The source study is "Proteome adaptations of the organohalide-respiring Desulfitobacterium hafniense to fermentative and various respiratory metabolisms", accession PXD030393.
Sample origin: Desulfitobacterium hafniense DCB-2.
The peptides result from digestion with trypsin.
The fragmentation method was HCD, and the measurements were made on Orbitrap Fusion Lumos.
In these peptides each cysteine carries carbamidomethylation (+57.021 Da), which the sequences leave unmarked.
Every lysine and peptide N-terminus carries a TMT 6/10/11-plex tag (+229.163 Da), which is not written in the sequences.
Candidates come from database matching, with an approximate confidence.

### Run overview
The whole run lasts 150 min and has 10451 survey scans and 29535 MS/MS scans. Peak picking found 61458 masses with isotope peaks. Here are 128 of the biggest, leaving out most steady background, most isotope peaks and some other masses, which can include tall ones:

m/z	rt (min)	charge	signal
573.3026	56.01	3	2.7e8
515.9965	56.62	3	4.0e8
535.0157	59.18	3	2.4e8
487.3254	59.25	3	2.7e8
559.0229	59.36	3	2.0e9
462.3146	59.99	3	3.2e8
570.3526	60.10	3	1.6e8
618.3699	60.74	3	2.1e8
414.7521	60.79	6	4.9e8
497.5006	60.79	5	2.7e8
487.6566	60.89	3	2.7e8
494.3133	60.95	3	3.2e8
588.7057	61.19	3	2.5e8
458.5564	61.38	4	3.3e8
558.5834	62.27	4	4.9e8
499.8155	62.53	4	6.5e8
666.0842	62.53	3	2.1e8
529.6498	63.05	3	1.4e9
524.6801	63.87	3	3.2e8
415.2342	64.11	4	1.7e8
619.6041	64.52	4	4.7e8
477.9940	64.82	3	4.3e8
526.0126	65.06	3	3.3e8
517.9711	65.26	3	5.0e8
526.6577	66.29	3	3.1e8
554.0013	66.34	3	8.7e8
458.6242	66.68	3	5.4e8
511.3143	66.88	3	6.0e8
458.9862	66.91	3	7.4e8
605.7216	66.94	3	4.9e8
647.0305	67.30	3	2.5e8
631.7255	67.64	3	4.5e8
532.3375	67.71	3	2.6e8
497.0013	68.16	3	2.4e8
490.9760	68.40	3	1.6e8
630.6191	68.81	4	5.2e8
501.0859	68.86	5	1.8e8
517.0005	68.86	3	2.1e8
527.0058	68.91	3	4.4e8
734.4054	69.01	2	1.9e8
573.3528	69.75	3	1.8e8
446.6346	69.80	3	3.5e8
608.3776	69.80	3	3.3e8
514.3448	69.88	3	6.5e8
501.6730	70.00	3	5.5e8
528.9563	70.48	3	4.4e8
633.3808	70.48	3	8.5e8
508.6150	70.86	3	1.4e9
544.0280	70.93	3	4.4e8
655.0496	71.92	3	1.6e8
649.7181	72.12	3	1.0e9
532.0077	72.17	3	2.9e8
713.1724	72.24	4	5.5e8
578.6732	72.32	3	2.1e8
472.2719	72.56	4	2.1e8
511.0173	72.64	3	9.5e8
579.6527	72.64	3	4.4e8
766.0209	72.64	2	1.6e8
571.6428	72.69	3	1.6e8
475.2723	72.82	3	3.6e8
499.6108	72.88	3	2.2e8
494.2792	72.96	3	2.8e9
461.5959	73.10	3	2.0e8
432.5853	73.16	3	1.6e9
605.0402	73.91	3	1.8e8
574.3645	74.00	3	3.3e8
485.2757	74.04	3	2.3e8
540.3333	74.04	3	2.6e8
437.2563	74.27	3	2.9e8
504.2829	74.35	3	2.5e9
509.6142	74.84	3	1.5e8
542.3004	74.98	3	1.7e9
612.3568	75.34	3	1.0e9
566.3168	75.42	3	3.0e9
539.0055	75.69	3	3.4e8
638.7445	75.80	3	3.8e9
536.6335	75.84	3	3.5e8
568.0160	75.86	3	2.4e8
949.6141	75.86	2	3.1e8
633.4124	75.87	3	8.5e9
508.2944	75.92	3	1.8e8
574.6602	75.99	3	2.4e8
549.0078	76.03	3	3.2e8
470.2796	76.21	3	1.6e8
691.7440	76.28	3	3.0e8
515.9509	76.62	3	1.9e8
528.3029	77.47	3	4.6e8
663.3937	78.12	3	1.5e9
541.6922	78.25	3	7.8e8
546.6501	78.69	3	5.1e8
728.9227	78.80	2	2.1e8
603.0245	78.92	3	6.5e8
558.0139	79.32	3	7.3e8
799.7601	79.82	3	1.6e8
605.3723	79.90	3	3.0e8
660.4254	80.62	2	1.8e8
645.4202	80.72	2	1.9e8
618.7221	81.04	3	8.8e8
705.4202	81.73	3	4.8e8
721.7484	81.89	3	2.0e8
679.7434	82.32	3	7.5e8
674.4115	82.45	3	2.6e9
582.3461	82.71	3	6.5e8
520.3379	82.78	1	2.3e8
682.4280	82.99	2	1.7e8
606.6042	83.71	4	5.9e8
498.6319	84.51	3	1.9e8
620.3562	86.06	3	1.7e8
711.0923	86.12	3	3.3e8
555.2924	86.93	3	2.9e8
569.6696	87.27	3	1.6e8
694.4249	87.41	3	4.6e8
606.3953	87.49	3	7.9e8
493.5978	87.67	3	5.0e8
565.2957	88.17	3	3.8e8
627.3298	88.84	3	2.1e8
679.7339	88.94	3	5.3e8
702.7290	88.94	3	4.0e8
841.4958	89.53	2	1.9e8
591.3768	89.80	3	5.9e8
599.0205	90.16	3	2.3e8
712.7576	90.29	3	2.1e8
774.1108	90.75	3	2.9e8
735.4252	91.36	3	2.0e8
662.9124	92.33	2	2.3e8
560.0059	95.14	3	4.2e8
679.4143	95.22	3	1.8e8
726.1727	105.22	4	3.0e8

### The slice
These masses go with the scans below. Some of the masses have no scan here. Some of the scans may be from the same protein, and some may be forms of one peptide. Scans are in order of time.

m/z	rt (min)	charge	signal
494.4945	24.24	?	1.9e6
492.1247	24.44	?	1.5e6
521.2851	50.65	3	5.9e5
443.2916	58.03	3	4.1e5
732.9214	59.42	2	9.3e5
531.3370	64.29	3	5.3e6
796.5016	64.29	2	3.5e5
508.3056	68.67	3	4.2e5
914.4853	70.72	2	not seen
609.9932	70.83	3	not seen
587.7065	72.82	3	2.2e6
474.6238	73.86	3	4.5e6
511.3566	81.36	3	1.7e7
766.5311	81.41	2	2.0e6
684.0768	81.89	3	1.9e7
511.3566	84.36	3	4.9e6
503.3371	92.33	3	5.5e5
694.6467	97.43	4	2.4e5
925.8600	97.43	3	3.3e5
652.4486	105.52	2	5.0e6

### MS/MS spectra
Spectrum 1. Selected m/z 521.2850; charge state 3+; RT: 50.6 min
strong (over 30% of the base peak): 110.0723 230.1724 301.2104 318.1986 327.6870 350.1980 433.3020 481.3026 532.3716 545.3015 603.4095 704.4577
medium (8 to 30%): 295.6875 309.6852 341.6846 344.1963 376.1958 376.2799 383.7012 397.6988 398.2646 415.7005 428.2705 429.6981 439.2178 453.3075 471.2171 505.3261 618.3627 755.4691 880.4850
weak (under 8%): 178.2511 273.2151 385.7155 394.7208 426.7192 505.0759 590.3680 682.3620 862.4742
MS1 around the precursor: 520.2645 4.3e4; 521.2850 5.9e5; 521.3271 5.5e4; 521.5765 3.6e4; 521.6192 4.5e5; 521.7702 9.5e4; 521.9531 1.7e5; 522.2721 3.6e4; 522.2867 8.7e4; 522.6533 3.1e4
Peak labels: {"y(1) +K": 376.2799, "y(2) +G": 433.3020, "y(3) +V": 532.3716, "y(4) +A": 603.4095, "y(5) +T": 704.4577, "b(1) +A": 301.2104, "b(2) +P": 398.2646, "b(3) +M[Oxidation]": 545.3015, "b(5) 2+ +H[Oxidation]C": 429.6981, "b(3)-CH4SO": 481.3026, "b(6)-H2O 2+": 471.2171, "a(1)": 273.2151, "Imm-H": 110.0723, "intact tag": 230.1724}
Likeliest peptide: APM[Oxidation]H[Oxidation]CTAVGK (prob. 35%)

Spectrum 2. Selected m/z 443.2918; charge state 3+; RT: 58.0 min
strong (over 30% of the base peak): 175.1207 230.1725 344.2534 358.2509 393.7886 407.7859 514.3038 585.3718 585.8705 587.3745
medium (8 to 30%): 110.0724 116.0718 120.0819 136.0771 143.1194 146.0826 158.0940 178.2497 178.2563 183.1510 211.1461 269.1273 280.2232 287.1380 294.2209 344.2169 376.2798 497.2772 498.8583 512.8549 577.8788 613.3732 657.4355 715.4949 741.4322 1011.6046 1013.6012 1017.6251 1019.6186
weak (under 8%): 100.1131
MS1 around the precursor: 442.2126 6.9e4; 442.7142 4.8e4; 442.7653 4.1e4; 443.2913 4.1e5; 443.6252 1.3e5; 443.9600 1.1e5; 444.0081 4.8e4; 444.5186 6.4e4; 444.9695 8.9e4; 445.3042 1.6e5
Peak labels: {"y(1) +R": 175.1207, "y(4) +PIE": 514.3038, "y(5) +V": 613.3732, "y(6) +Q": 741.4322, "b(1) 2+ +K": 294.2209, "b(2) +Q": 715.4949, "b(2) 2+": 358.2509, "b(3) 2+ +V": 407.7859, "b(5) 2+ +PI": 512.8549, "y(1)-NH3": 158.0940, "y(2)-NH3": 287.1380, "y(4)-NH3": 497.2772, "intact tag": 230.1725}
Likeliest peptide: KQVPIER (prob. 98%)

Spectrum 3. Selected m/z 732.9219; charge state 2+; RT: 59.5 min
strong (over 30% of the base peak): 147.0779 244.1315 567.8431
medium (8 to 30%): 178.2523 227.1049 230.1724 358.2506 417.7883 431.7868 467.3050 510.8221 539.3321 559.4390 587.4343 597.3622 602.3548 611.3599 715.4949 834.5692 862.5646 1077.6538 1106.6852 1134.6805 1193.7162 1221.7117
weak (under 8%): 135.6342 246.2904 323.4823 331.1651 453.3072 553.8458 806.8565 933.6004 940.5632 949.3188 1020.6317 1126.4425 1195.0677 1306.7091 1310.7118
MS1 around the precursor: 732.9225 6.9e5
Peak labels: {"y(1) +Q": 147.0779, "y(2) +P": 244.1315, "y(3) +S": 331.1651, "b(1) +K": 587.4343, "b(2) +Q": 715.4949, "b(3) +F": 862.5646, "b(4) +A": 933.6004, "b(5) +S": 1020.6317, "b(5) 2+": 510.8221, "b(6) +G": 1077.6538, "b(6) 2+": 539.3321, "b(7) +G": 1134.6805, "b(7) 2+": 567.8431, "b(8) +S": 1221.7117, "b(8) 2+": 611.3599, "y(2)-NH3": 227.1049, "b(8)-H2O 2+": 602.3548, "a(1)": 559.4390, "a(3)": 834.5692, "a(7)": 1106.6852, "a(8)": 1193.7162, "intact tag": 230.1724}
Likeliest peptide: KQFASGGSPQ (prob. 99%)

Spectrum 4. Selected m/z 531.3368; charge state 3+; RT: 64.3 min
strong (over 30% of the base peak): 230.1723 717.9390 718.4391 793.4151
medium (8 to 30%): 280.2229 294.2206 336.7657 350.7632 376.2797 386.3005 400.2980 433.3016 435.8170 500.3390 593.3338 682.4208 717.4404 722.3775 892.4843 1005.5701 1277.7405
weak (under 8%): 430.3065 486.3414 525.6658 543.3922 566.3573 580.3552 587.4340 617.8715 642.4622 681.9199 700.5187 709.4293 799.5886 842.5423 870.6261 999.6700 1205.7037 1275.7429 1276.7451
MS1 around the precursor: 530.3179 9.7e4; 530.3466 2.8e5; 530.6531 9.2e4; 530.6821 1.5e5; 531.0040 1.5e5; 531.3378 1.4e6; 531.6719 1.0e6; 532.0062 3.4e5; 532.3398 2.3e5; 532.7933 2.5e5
Peak labels: {"y(1) +K": 376.2797, "y(2) +G": 433.3016, "y(3) +C": 593.3338, "y(4) +E": 722.3775, "y(5) +A": 793.4151, "y(6) +V": 892.4843, "y(7) +L": 1005.5701, "b(1) +K": 587.4340, "b(1) 2+": 294.2206, "b(2) +L": 700.5187, "b(2) 2+": 350.7632, "b(3) +V": 799.5886, "b(3) 2+": 400.2980, "b(4) +A": 870.6261, "b(4) 2+": 435.8170, "b(5) +E": 999.6700, "b(5) 2+": 500.3390, "b(6) 2+ +C": 580.3552, "precursor-NH3 3+": 525.6658, "intact tag": 230.1723}
Likeliest peptide: KLVAECGK (prob. 99%)

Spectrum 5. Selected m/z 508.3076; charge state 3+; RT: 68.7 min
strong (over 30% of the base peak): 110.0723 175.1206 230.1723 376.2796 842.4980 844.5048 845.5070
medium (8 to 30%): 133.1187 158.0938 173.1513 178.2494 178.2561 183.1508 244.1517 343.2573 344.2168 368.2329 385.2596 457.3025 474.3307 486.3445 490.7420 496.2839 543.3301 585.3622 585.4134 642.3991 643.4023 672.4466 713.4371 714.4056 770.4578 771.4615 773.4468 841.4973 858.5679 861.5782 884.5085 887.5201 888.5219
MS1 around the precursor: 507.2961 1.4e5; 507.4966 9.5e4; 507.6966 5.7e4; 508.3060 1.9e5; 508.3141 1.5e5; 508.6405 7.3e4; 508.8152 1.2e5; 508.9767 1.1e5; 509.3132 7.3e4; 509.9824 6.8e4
Peak labels: {"y(1) +R": 175.1206, "y(4) +VLV": 486.3445, "y(5) +V": 585.4134, "y(6) +S": 672.4466, "b(1) +N": 344.2168, "b(2) +L": 457.3025, "b(3) +Q": 585.3622, "b(4) +E": 714.4056, "y(1)-NH3": 158.0938, "Imm-H": 110.0723, "intact tag": 230.1723}
Likeliest peptide: NLQEHSVVLVR (prob. 99%)

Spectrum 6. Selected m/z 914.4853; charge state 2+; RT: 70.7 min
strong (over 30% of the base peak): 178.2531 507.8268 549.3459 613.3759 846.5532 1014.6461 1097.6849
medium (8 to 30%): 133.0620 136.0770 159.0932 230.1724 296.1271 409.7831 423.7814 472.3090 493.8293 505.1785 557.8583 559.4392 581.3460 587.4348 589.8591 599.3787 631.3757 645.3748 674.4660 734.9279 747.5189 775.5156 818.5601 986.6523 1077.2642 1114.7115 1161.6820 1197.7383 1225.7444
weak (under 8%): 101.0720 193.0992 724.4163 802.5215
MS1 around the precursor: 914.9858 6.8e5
Peak labels: {"y(1) +N": 133.0620, "y(2) +Y": 296.1271, "b(1) +K": 587.4348, "b(2) +S": 674.4660, "b(3) +T": 775.5156, "b(4) +A": 846.5532, "b(6) +PA": 1014.6461, "b(6) 2+": 507.8268, "b(7) +M[Oxidation]": 1161.6820, "b(7) 2+": 581.3460, "b(8) 2+ +Q": 645.3748, "b(7)-CH4SO": 1097.6849, "b(8)-CH4SO": 1225.7444, "a(1)": 559.4392, "a(3)": 747.5189, "a(4)": 818.5601, "a(6)": 986.6523, "Imm-Q": 101.0720, "Imm-Y": 136.0770, "Imm-W": 159.0932, "intact tag": 230.1724}
Likeliest peptide: KSTAPAM[Oxidation]QWGYN (prob. 99%)

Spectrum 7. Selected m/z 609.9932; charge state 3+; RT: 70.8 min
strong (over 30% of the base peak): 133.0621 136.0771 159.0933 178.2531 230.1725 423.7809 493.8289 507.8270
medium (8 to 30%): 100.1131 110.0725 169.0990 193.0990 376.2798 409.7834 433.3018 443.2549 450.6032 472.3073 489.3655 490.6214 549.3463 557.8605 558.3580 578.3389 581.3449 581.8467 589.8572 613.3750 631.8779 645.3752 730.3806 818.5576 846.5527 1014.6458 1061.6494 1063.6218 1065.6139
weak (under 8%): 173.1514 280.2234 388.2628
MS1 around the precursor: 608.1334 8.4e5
The same neutral mass as scan 6, at another charge and at about the same time. The peaks in common include scan 6's b(4), b(6), b(6) 2+, b(7) 2+, b(8) 2+ and y(1).
Peak labels: {"y(1) +N": 133.0621, "b(3) 2+ +KST": 388.2628, "b(4) +A": 846.5527, "b(4) 2+": 423.7809, "b(5) 2+ +P": 472.3073, "b(6) +A": 1014.6458, "b(6) 2+": 507.8270, "b(7) 2+ +M[Oxidation]": 581.3449, "b(8) 2+ +Q": 645.3752, "a(4)": 818.5576, "int(AP)": 169.0990, "Imm-Y": 136.0771, "Imm-W": 159.0933, "intact tag": 230.1725, "b(7) 2+ M+1": 581.8467}
Likeliest peptide: KSTAPAM[Oxidation]QWGYN (prob. 99%)

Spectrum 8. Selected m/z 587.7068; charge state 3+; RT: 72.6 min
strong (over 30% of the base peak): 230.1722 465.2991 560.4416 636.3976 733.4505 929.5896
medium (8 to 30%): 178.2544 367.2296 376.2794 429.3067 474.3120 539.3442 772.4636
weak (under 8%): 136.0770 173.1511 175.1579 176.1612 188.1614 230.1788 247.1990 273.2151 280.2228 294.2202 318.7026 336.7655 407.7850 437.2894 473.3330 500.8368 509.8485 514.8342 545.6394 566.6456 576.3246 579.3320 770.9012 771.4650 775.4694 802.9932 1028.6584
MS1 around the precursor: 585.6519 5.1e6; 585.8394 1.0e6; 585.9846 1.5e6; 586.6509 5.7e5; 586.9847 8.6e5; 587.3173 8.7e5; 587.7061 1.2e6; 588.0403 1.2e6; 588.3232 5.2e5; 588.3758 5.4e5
Peak labels: {"y(1) +K": 376.2794, "y(2) +Y": 539.3442, "y(3) +P": 636.3976, "y(3) 2+": 318.7026, "y(4) +P": 733.4505, "y(4) 2+": 367.2296, "b(1) 2+ +K": 294.2202, "b(3) 2+ +IN": 407.7850, "b(4) +D": 929.5896, "b(4) 2+": 465.2991, "b(5) +V": 1028.6584, "b(5) 2+": 514.8342, "y(8)-NH3 2+": 579.3320, "Imm-Y": 136.0770, "intact tag": 230.1722}
Likeliest peptide: KINDVPPYK (prob. 99%)

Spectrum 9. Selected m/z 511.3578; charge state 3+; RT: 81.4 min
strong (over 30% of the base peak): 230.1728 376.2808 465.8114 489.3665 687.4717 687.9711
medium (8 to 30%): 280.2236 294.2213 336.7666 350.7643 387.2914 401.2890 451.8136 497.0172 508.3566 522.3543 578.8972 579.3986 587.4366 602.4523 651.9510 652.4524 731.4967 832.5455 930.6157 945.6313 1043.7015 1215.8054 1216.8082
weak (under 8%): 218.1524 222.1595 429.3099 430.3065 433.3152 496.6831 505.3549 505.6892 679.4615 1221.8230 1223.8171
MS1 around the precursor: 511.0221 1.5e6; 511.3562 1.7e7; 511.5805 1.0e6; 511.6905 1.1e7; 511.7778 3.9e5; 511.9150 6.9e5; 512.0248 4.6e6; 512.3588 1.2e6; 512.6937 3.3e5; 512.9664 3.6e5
Peak labels: {"y(1) +K": 376.2808, "y(2) +I": 489.3665, "y(3) +I": 602.4523, "y(4) +E": 731.4967, "y(5) +T": 832.5455, "y(6) +I": 945.6313, "b(1) +K": 587.4366, "b(1) 2+": 294.2213, "b(2) 2+ +I": 350.7643, "b(3) 2+ +T": 401.2890, "b(4) +E": 930.6157, "b(4) 2+": 465.8114, "b(5) +I": 1043.7015, "b(5) 2+": 522.3543, "b(6) 2+ +I": 578.8972, "precursor-H2O 3+": 505.3549, "intact tag": 230.1728, "precursor-H2O 3+ M+1": 505.6892, "b(6) 2+ M+1": 579.3986}
Likeliest peptide: KITEIIK (prob. 99%)

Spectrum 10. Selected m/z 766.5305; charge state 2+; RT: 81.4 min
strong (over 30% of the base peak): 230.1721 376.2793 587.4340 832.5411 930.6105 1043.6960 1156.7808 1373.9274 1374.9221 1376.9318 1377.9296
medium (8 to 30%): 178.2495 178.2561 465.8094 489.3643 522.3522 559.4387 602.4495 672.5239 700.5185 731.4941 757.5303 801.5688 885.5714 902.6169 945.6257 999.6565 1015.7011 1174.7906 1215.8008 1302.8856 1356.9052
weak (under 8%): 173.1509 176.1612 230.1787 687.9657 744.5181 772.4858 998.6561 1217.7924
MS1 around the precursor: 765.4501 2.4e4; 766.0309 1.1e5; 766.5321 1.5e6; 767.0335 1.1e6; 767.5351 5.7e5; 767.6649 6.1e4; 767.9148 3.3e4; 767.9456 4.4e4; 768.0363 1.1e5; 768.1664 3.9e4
The same neutral mass as scan 9, in a different charge state and at about the same time. Shared peaks include scan 9's b(5), b(5) 2+, y(1), y(2), y(3), y(4), y(5) and y(6).
Peak labels: {"y(1) +K": 376.2793, "y(2) +I": 489.3643, "y(3) +I": 602.4495, "y(4) +E": 731.4941, "y(5) +T": 832.5411, "y(6) +I": 945.6257, "b(1) +K": 587.4340, "b(2) +I": 700.5185, "b(3) +T": 801.5688, "b(4) +E": 930.6105, "b(4) 2+": 465.8094, "b(5) +I": 1043.6960, "b(5) 2+": 522.3522, "b(6) +I": 1156.7808, "a(1)": 559.4387, "a(2)": 672.5239, "a(4)": 902.6169, "a(5)": 1015.7011, "precursor-H2O 2+": 757.5303, "intact tag": 230.1721}
Likeliest peptide: KITEIIK (prob. 99%)

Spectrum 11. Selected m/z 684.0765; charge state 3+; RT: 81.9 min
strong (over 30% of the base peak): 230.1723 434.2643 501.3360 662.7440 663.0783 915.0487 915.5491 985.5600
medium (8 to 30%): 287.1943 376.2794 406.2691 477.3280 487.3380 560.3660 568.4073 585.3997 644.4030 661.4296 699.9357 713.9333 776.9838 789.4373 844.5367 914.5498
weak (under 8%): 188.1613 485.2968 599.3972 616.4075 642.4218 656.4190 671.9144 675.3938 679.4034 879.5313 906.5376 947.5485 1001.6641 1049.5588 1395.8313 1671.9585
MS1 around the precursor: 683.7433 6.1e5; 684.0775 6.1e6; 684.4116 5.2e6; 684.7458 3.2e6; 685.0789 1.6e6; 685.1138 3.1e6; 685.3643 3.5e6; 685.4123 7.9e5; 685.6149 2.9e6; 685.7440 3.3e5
Peak labels: {"y(1) +K": 376.2794, "y(2) +T": 477.3280, "y(7)": 1049.5588, "b(1) +G": 287.1943, "b(2) +F": 434.2643, "b(4) +PL": 644.4030, "b(5) +K": 1001.6641, "b(5) 2+": 501.3360, "b(7) 2+ +PV": 599.3972, "b(8) 2+ +N": 656.4190, "b(9) 2+ +D": 713.9333, "y(3)-CH4SO": 560.3660, "y(4)-CH4SO": 675.3938, "y(5)-CH4SO": 789.4373, "y(7)-CH4SO": 985.5600, "a(2)": 406.2691, "a(4)": 616.4075, "precursor-CH4SO 3+": 662.7440, "int(PLK)": 568.4073, "intact tag": 230.1723, "precursor-CH4SO 3+ M+1": 663.0783}
Likeliest peptide: GFPLKPVNDM[Oxidation]TK (prob. 99%)

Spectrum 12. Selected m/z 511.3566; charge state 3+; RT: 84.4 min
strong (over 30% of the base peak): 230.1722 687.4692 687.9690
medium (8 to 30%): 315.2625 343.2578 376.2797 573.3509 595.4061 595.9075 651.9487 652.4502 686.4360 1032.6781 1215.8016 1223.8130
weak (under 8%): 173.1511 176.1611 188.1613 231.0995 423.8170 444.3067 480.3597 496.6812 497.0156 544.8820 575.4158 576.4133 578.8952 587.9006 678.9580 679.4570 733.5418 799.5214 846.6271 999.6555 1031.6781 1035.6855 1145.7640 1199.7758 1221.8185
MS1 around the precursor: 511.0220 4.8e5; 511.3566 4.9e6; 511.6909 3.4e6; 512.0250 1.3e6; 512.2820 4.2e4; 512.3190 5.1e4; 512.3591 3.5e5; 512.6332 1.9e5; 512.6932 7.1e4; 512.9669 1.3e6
Peak labels: {"y(1) +K": 376.2797, "y(2) +K": 733.5418, "y(3) +I": 846.6271, "y(3) 2+": 423.8170, "y(4) 2+ +I": 480.3597, "y(5) 2+ +E": 544.8820, "y(6) 2+ +T": 595.4061, "b(1) +I": 343.2578, "b(2) +T": 444.3067, "b(3) +E": 573.3509, "b(4) +I": 686.4360, "b(5) +I": 799.5214, "b(6) 2+ +K": 578.8952, "a(1)": 315.2625, "intact tag": 230.1722, "y(6) 2+ M+1": 595.9075}
Likeliest peptide: ITEIIKK (prob. 95%)

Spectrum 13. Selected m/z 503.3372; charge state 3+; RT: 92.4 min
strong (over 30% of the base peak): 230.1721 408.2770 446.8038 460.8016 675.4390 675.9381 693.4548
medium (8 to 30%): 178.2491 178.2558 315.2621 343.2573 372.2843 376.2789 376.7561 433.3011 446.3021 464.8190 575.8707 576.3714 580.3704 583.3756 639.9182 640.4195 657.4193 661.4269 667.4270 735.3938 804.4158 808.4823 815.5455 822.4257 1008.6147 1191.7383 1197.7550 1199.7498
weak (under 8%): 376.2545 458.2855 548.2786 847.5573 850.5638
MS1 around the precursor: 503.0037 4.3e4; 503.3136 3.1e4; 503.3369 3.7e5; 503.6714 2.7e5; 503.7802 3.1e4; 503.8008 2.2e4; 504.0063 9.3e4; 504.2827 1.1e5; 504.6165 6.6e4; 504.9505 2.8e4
Peak labels: {"y(1) +K": 376.2789, "y(2) +G": 433.3011, "y(3) +F": 580.3704, "y(4) +L": 693.4548, "y(5) +D": 808.4823, "y(6) 2+ +K": 583.3756, "b(1) +I": 343.2573, "b(3) +KD": 815.5455, "b(3) 2+": 408.2770, "b(4) 2+ +L": 464.8190, "a(1)": 315.2621, "intact tag": 230.1721}
Likeliest peptide: IKDLFGK (prob. 98%)

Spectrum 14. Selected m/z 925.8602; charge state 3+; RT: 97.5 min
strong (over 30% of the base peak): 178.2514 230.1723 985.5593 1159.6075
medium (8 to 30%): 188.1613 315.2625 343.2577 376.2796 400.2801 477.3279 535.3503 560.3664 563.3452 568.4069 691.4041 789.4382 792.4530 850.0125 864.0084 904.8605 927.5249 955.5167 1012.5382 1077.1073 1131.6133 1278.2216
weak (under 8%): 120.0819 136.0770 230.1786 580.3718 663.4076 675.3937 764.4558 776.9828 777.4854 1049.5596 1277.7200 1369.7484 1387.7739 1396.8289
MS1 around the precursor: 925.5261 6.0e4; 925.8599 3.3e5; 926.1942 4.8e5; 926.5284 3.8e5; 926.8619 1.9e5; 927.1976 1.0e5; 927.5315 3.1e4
Relative to scan 11, this peptide measures about 725.35 Da heavier. Recurring here: that scan's y(1), y(2) and y(7). Moved by the same mass, divided by the ion's charge: scan 11's b(1) to 1012.5382 (b(7) here), b(2) to 1159.6075 (b(8) here), b(4) to 1369.7484 (b(10) here), b(5) 2+ to 864.0084 (b(11) 2+ here).
Peak labels: {"y(1) +K": 376.2796, "y(2) +T": 477.3279, "y(7)": 1049.5596, "b(1) +L": 343.2577, "b(2) +G": 400.2801, "b(3) +Y": 563.3452, "b(4) +Q": 691.4041, "b(5) +T": 792.4530, "b(6) +Y": 955.5167, "b(7) +G": 1012.5382, "b(8) +F": 1159.6075, "b(10) +PL": 1369.7484, "b(11) 2+ +K": 864.0084, "y(3)-CH4SO": 560.3664, "y(4)-CH4SO": 675.3937, "y(5)-CH4SO": 789.4382, "y(7)-CH4SO": 985.5593, "a(1)": 315.2625, "a(3)": 535.3503, "a(4)": 663.4076, "a(5)": 764.4558, "a(6)": 927.5249, "a(8)": 1131.6133, "int(PLK)": 568.4069, "Imm-F": 120.0819, "Imm-Y": 136.0770, "intact tag": 230.1723}
Likeliest peptide: LGYQTYGFPLKPVNDM[Oxidation]TK (prob. 99%)

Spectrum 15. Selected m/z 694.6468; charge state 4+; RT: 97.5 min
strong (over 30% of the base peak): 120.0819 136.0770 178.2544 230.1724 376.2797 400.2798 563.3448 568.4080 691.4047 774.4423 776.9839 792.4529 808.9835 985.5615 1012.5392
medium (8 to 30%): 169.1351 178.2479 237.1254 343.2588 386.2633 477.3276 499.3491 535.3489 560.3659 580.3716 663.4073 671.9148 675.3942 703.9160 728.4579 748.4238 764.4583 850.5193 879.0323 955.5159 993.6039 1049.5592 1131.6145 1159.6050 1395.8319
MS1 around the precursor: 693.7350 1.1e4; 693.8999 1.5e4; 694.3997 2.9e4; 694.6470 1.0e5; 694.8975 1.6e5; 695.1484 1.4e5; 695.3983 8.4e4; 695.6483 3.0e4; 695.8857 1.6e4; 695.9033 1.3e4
The same neutral mass as scan 14, in a different charge state and at about the same time. Recurring here: scan 14's b(4), b(5), b(6), b(7), b(8), y(1), y(2) and y(7).
Peak labels: {"y(1) +K": 376.2797, "y(2) +T": 477.3276, "y(7)": 1049.5592, "y(8) 2+ +K": 703.9160, "y(10) 2+ +PL": 808.9835, "b(1) +L": 343.2588, "b(2) +G": 400.2798, "b(3) +Y": 563.3448, "b(4) +Q": 691.4047, "b(5) +T": 792.4529, "b(6) +Y": 955.5159, "b(7) +G": 1012.5392, "b(8) +F": 1159.6050, "y(3)-CH4SO": 560.3659, "y(4)-CH4SO": 675.3942, "y(7)-CH4SO": 985.5615, "y(8)-CH4SO 2+": 671.9148, "y(10)-CH4SO 2+": 776.9839, "b(5)-H2O": 774.4423, "a(3)": 535.3489, "a(4)": 663.4073, "a(5)": 764.4583, "a(8)": 1131.6145, "int(PLK)": 568.4080, "Imm-F": 120.0819, "Imm-Y": 136.0770, "intact tag": 230.1724}
Likeliest peptide: LGYQTYGFPLKPVNDM[Oxidation]TK (prob. 99%)

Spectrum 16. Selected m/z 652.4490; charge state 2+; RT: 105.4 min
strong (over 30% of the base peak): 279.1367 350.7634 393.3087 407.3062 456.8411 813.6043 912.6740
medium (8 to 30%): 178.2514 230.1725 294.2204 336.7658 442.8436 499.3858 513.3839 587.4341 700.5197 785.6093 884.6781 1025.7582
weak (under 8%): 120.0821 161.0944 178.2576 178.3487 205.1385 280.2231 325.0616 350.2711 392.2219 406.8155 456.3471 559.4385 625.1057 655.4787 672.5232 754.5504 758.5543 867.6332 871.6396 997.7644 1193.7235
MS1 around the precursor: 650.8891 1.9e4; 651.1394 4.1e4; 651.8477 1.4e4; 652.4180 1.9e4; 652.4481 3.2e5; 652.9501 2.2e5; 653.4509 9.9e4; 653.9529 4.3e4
Peak labels: {"y(2) +PY": 279.1367, "y(3) +L": 392.2219, "b(1) +K": 587.4341, "b(2) +L": 700.5197, "b(3) +I": 813.6043, "b(4) +V": 912.6740, "b(4) 2+": 456.8411, "b(5) +L": 1025.7582, "b(5) 2+": 513.3839, "a(1)": 559.4385, "a(2)": 672.5232, "a(3)": 785.6093, "a(4)": 884.6781, "a(5)": 997.7644, "intact tag": 230.1725}
Likeliest peptide: KLIVLPY (prob. 95%)

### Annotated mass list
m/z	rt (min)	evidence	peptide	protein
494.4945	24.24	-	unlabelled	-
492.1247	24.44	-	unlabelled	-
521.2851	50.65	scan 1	APM[Oxidation]H[Oxidation]CTAVGK (only a guess)	Glycerol operon regulatory protein (B8FVI9), if the peptide is right
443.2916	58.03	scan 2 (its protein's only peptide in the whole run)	KQVPIER	Prokaryotic membrane lipoprotein lipid attachment site profile (B8FU19) (rests on one peptide)
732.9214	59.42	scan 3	KQFASGGSPQ	rpsL
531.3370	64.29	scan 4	KLVAECGK	NADH:flavin oxidoreductase/NADH oxidase (B8FPP1)
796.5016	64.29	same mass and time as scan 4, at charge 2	KLVAECGK	NADH:flavin oxidoreductase/NADH oxidase (B8FPP1)
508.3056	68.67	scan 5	NLQEHSVVLVR	rpsL
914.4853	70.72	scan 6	KSTAPAM[Oxidation]QWGYN	rpsL
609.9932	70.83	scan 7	KSTAPAM[Oxidation]QWGYN	rpsL
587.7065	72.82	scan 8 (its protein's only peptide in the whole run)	KINDVPPYK	potA (rests on one peptide)
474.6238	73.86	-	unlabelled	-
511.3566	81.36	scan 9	KITEIIK	NAD-dependent epimerase/dehydratase (B8FVR4)
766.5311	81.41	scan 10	KITEIIK	NAD-dependent epimerase/dehydratase (B8FVR4)
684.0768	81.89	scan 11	GFPLKPVNDM[Oxidation]TK	NADH:flavin oxidoreductase/NADH oxidase (B8FPP1)
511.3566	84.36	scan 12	ITEIIKK	NAD-dependent epimerase/dehydratase (B8FVR4)
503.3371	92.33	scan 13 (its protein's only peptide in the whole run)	IKDLFGK	TPR repeat-containing protein (B8G0J9) (rests on one peptide)
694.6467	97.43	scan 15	LGYQTYGFPLKPVNDM[Oxidation]TK	NADH:flavin oxidoreductase/NADH oxidase (B8FPP1)
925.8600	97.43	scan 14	LGYQTYGFPLKPVNDM[Oxidation]TK	NADH:flavin oxidoreductase/NADH oxidase (B8FPP1)
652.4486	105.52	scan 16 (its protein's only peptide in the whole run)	KLIVLPY	rplY (rests on one peptide)

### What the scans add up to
- Scans 3, 5, 6 and 7: 3 peptides of Small ribosomal subunit protein uS12 (rpsL, B8G1W1). These scans cover residues 18-29, 34-43 and 87-97 of its 140 residues.
- Scans 4, 11, 14 and 15: 3 peptides of NADH:flavin oxidoreductase/NADH oxidase (Dhaf_1659, B8FPP1). These scans cover residues 157-164 and 169-186 of its 748 residues.
- Scans 9, 10 and 12: 2 peptides of NAD-dependent epimerase/dehydratase (Dhaf_4463, B8FVR4). These scans cover residues 274-281 of its 285 residues.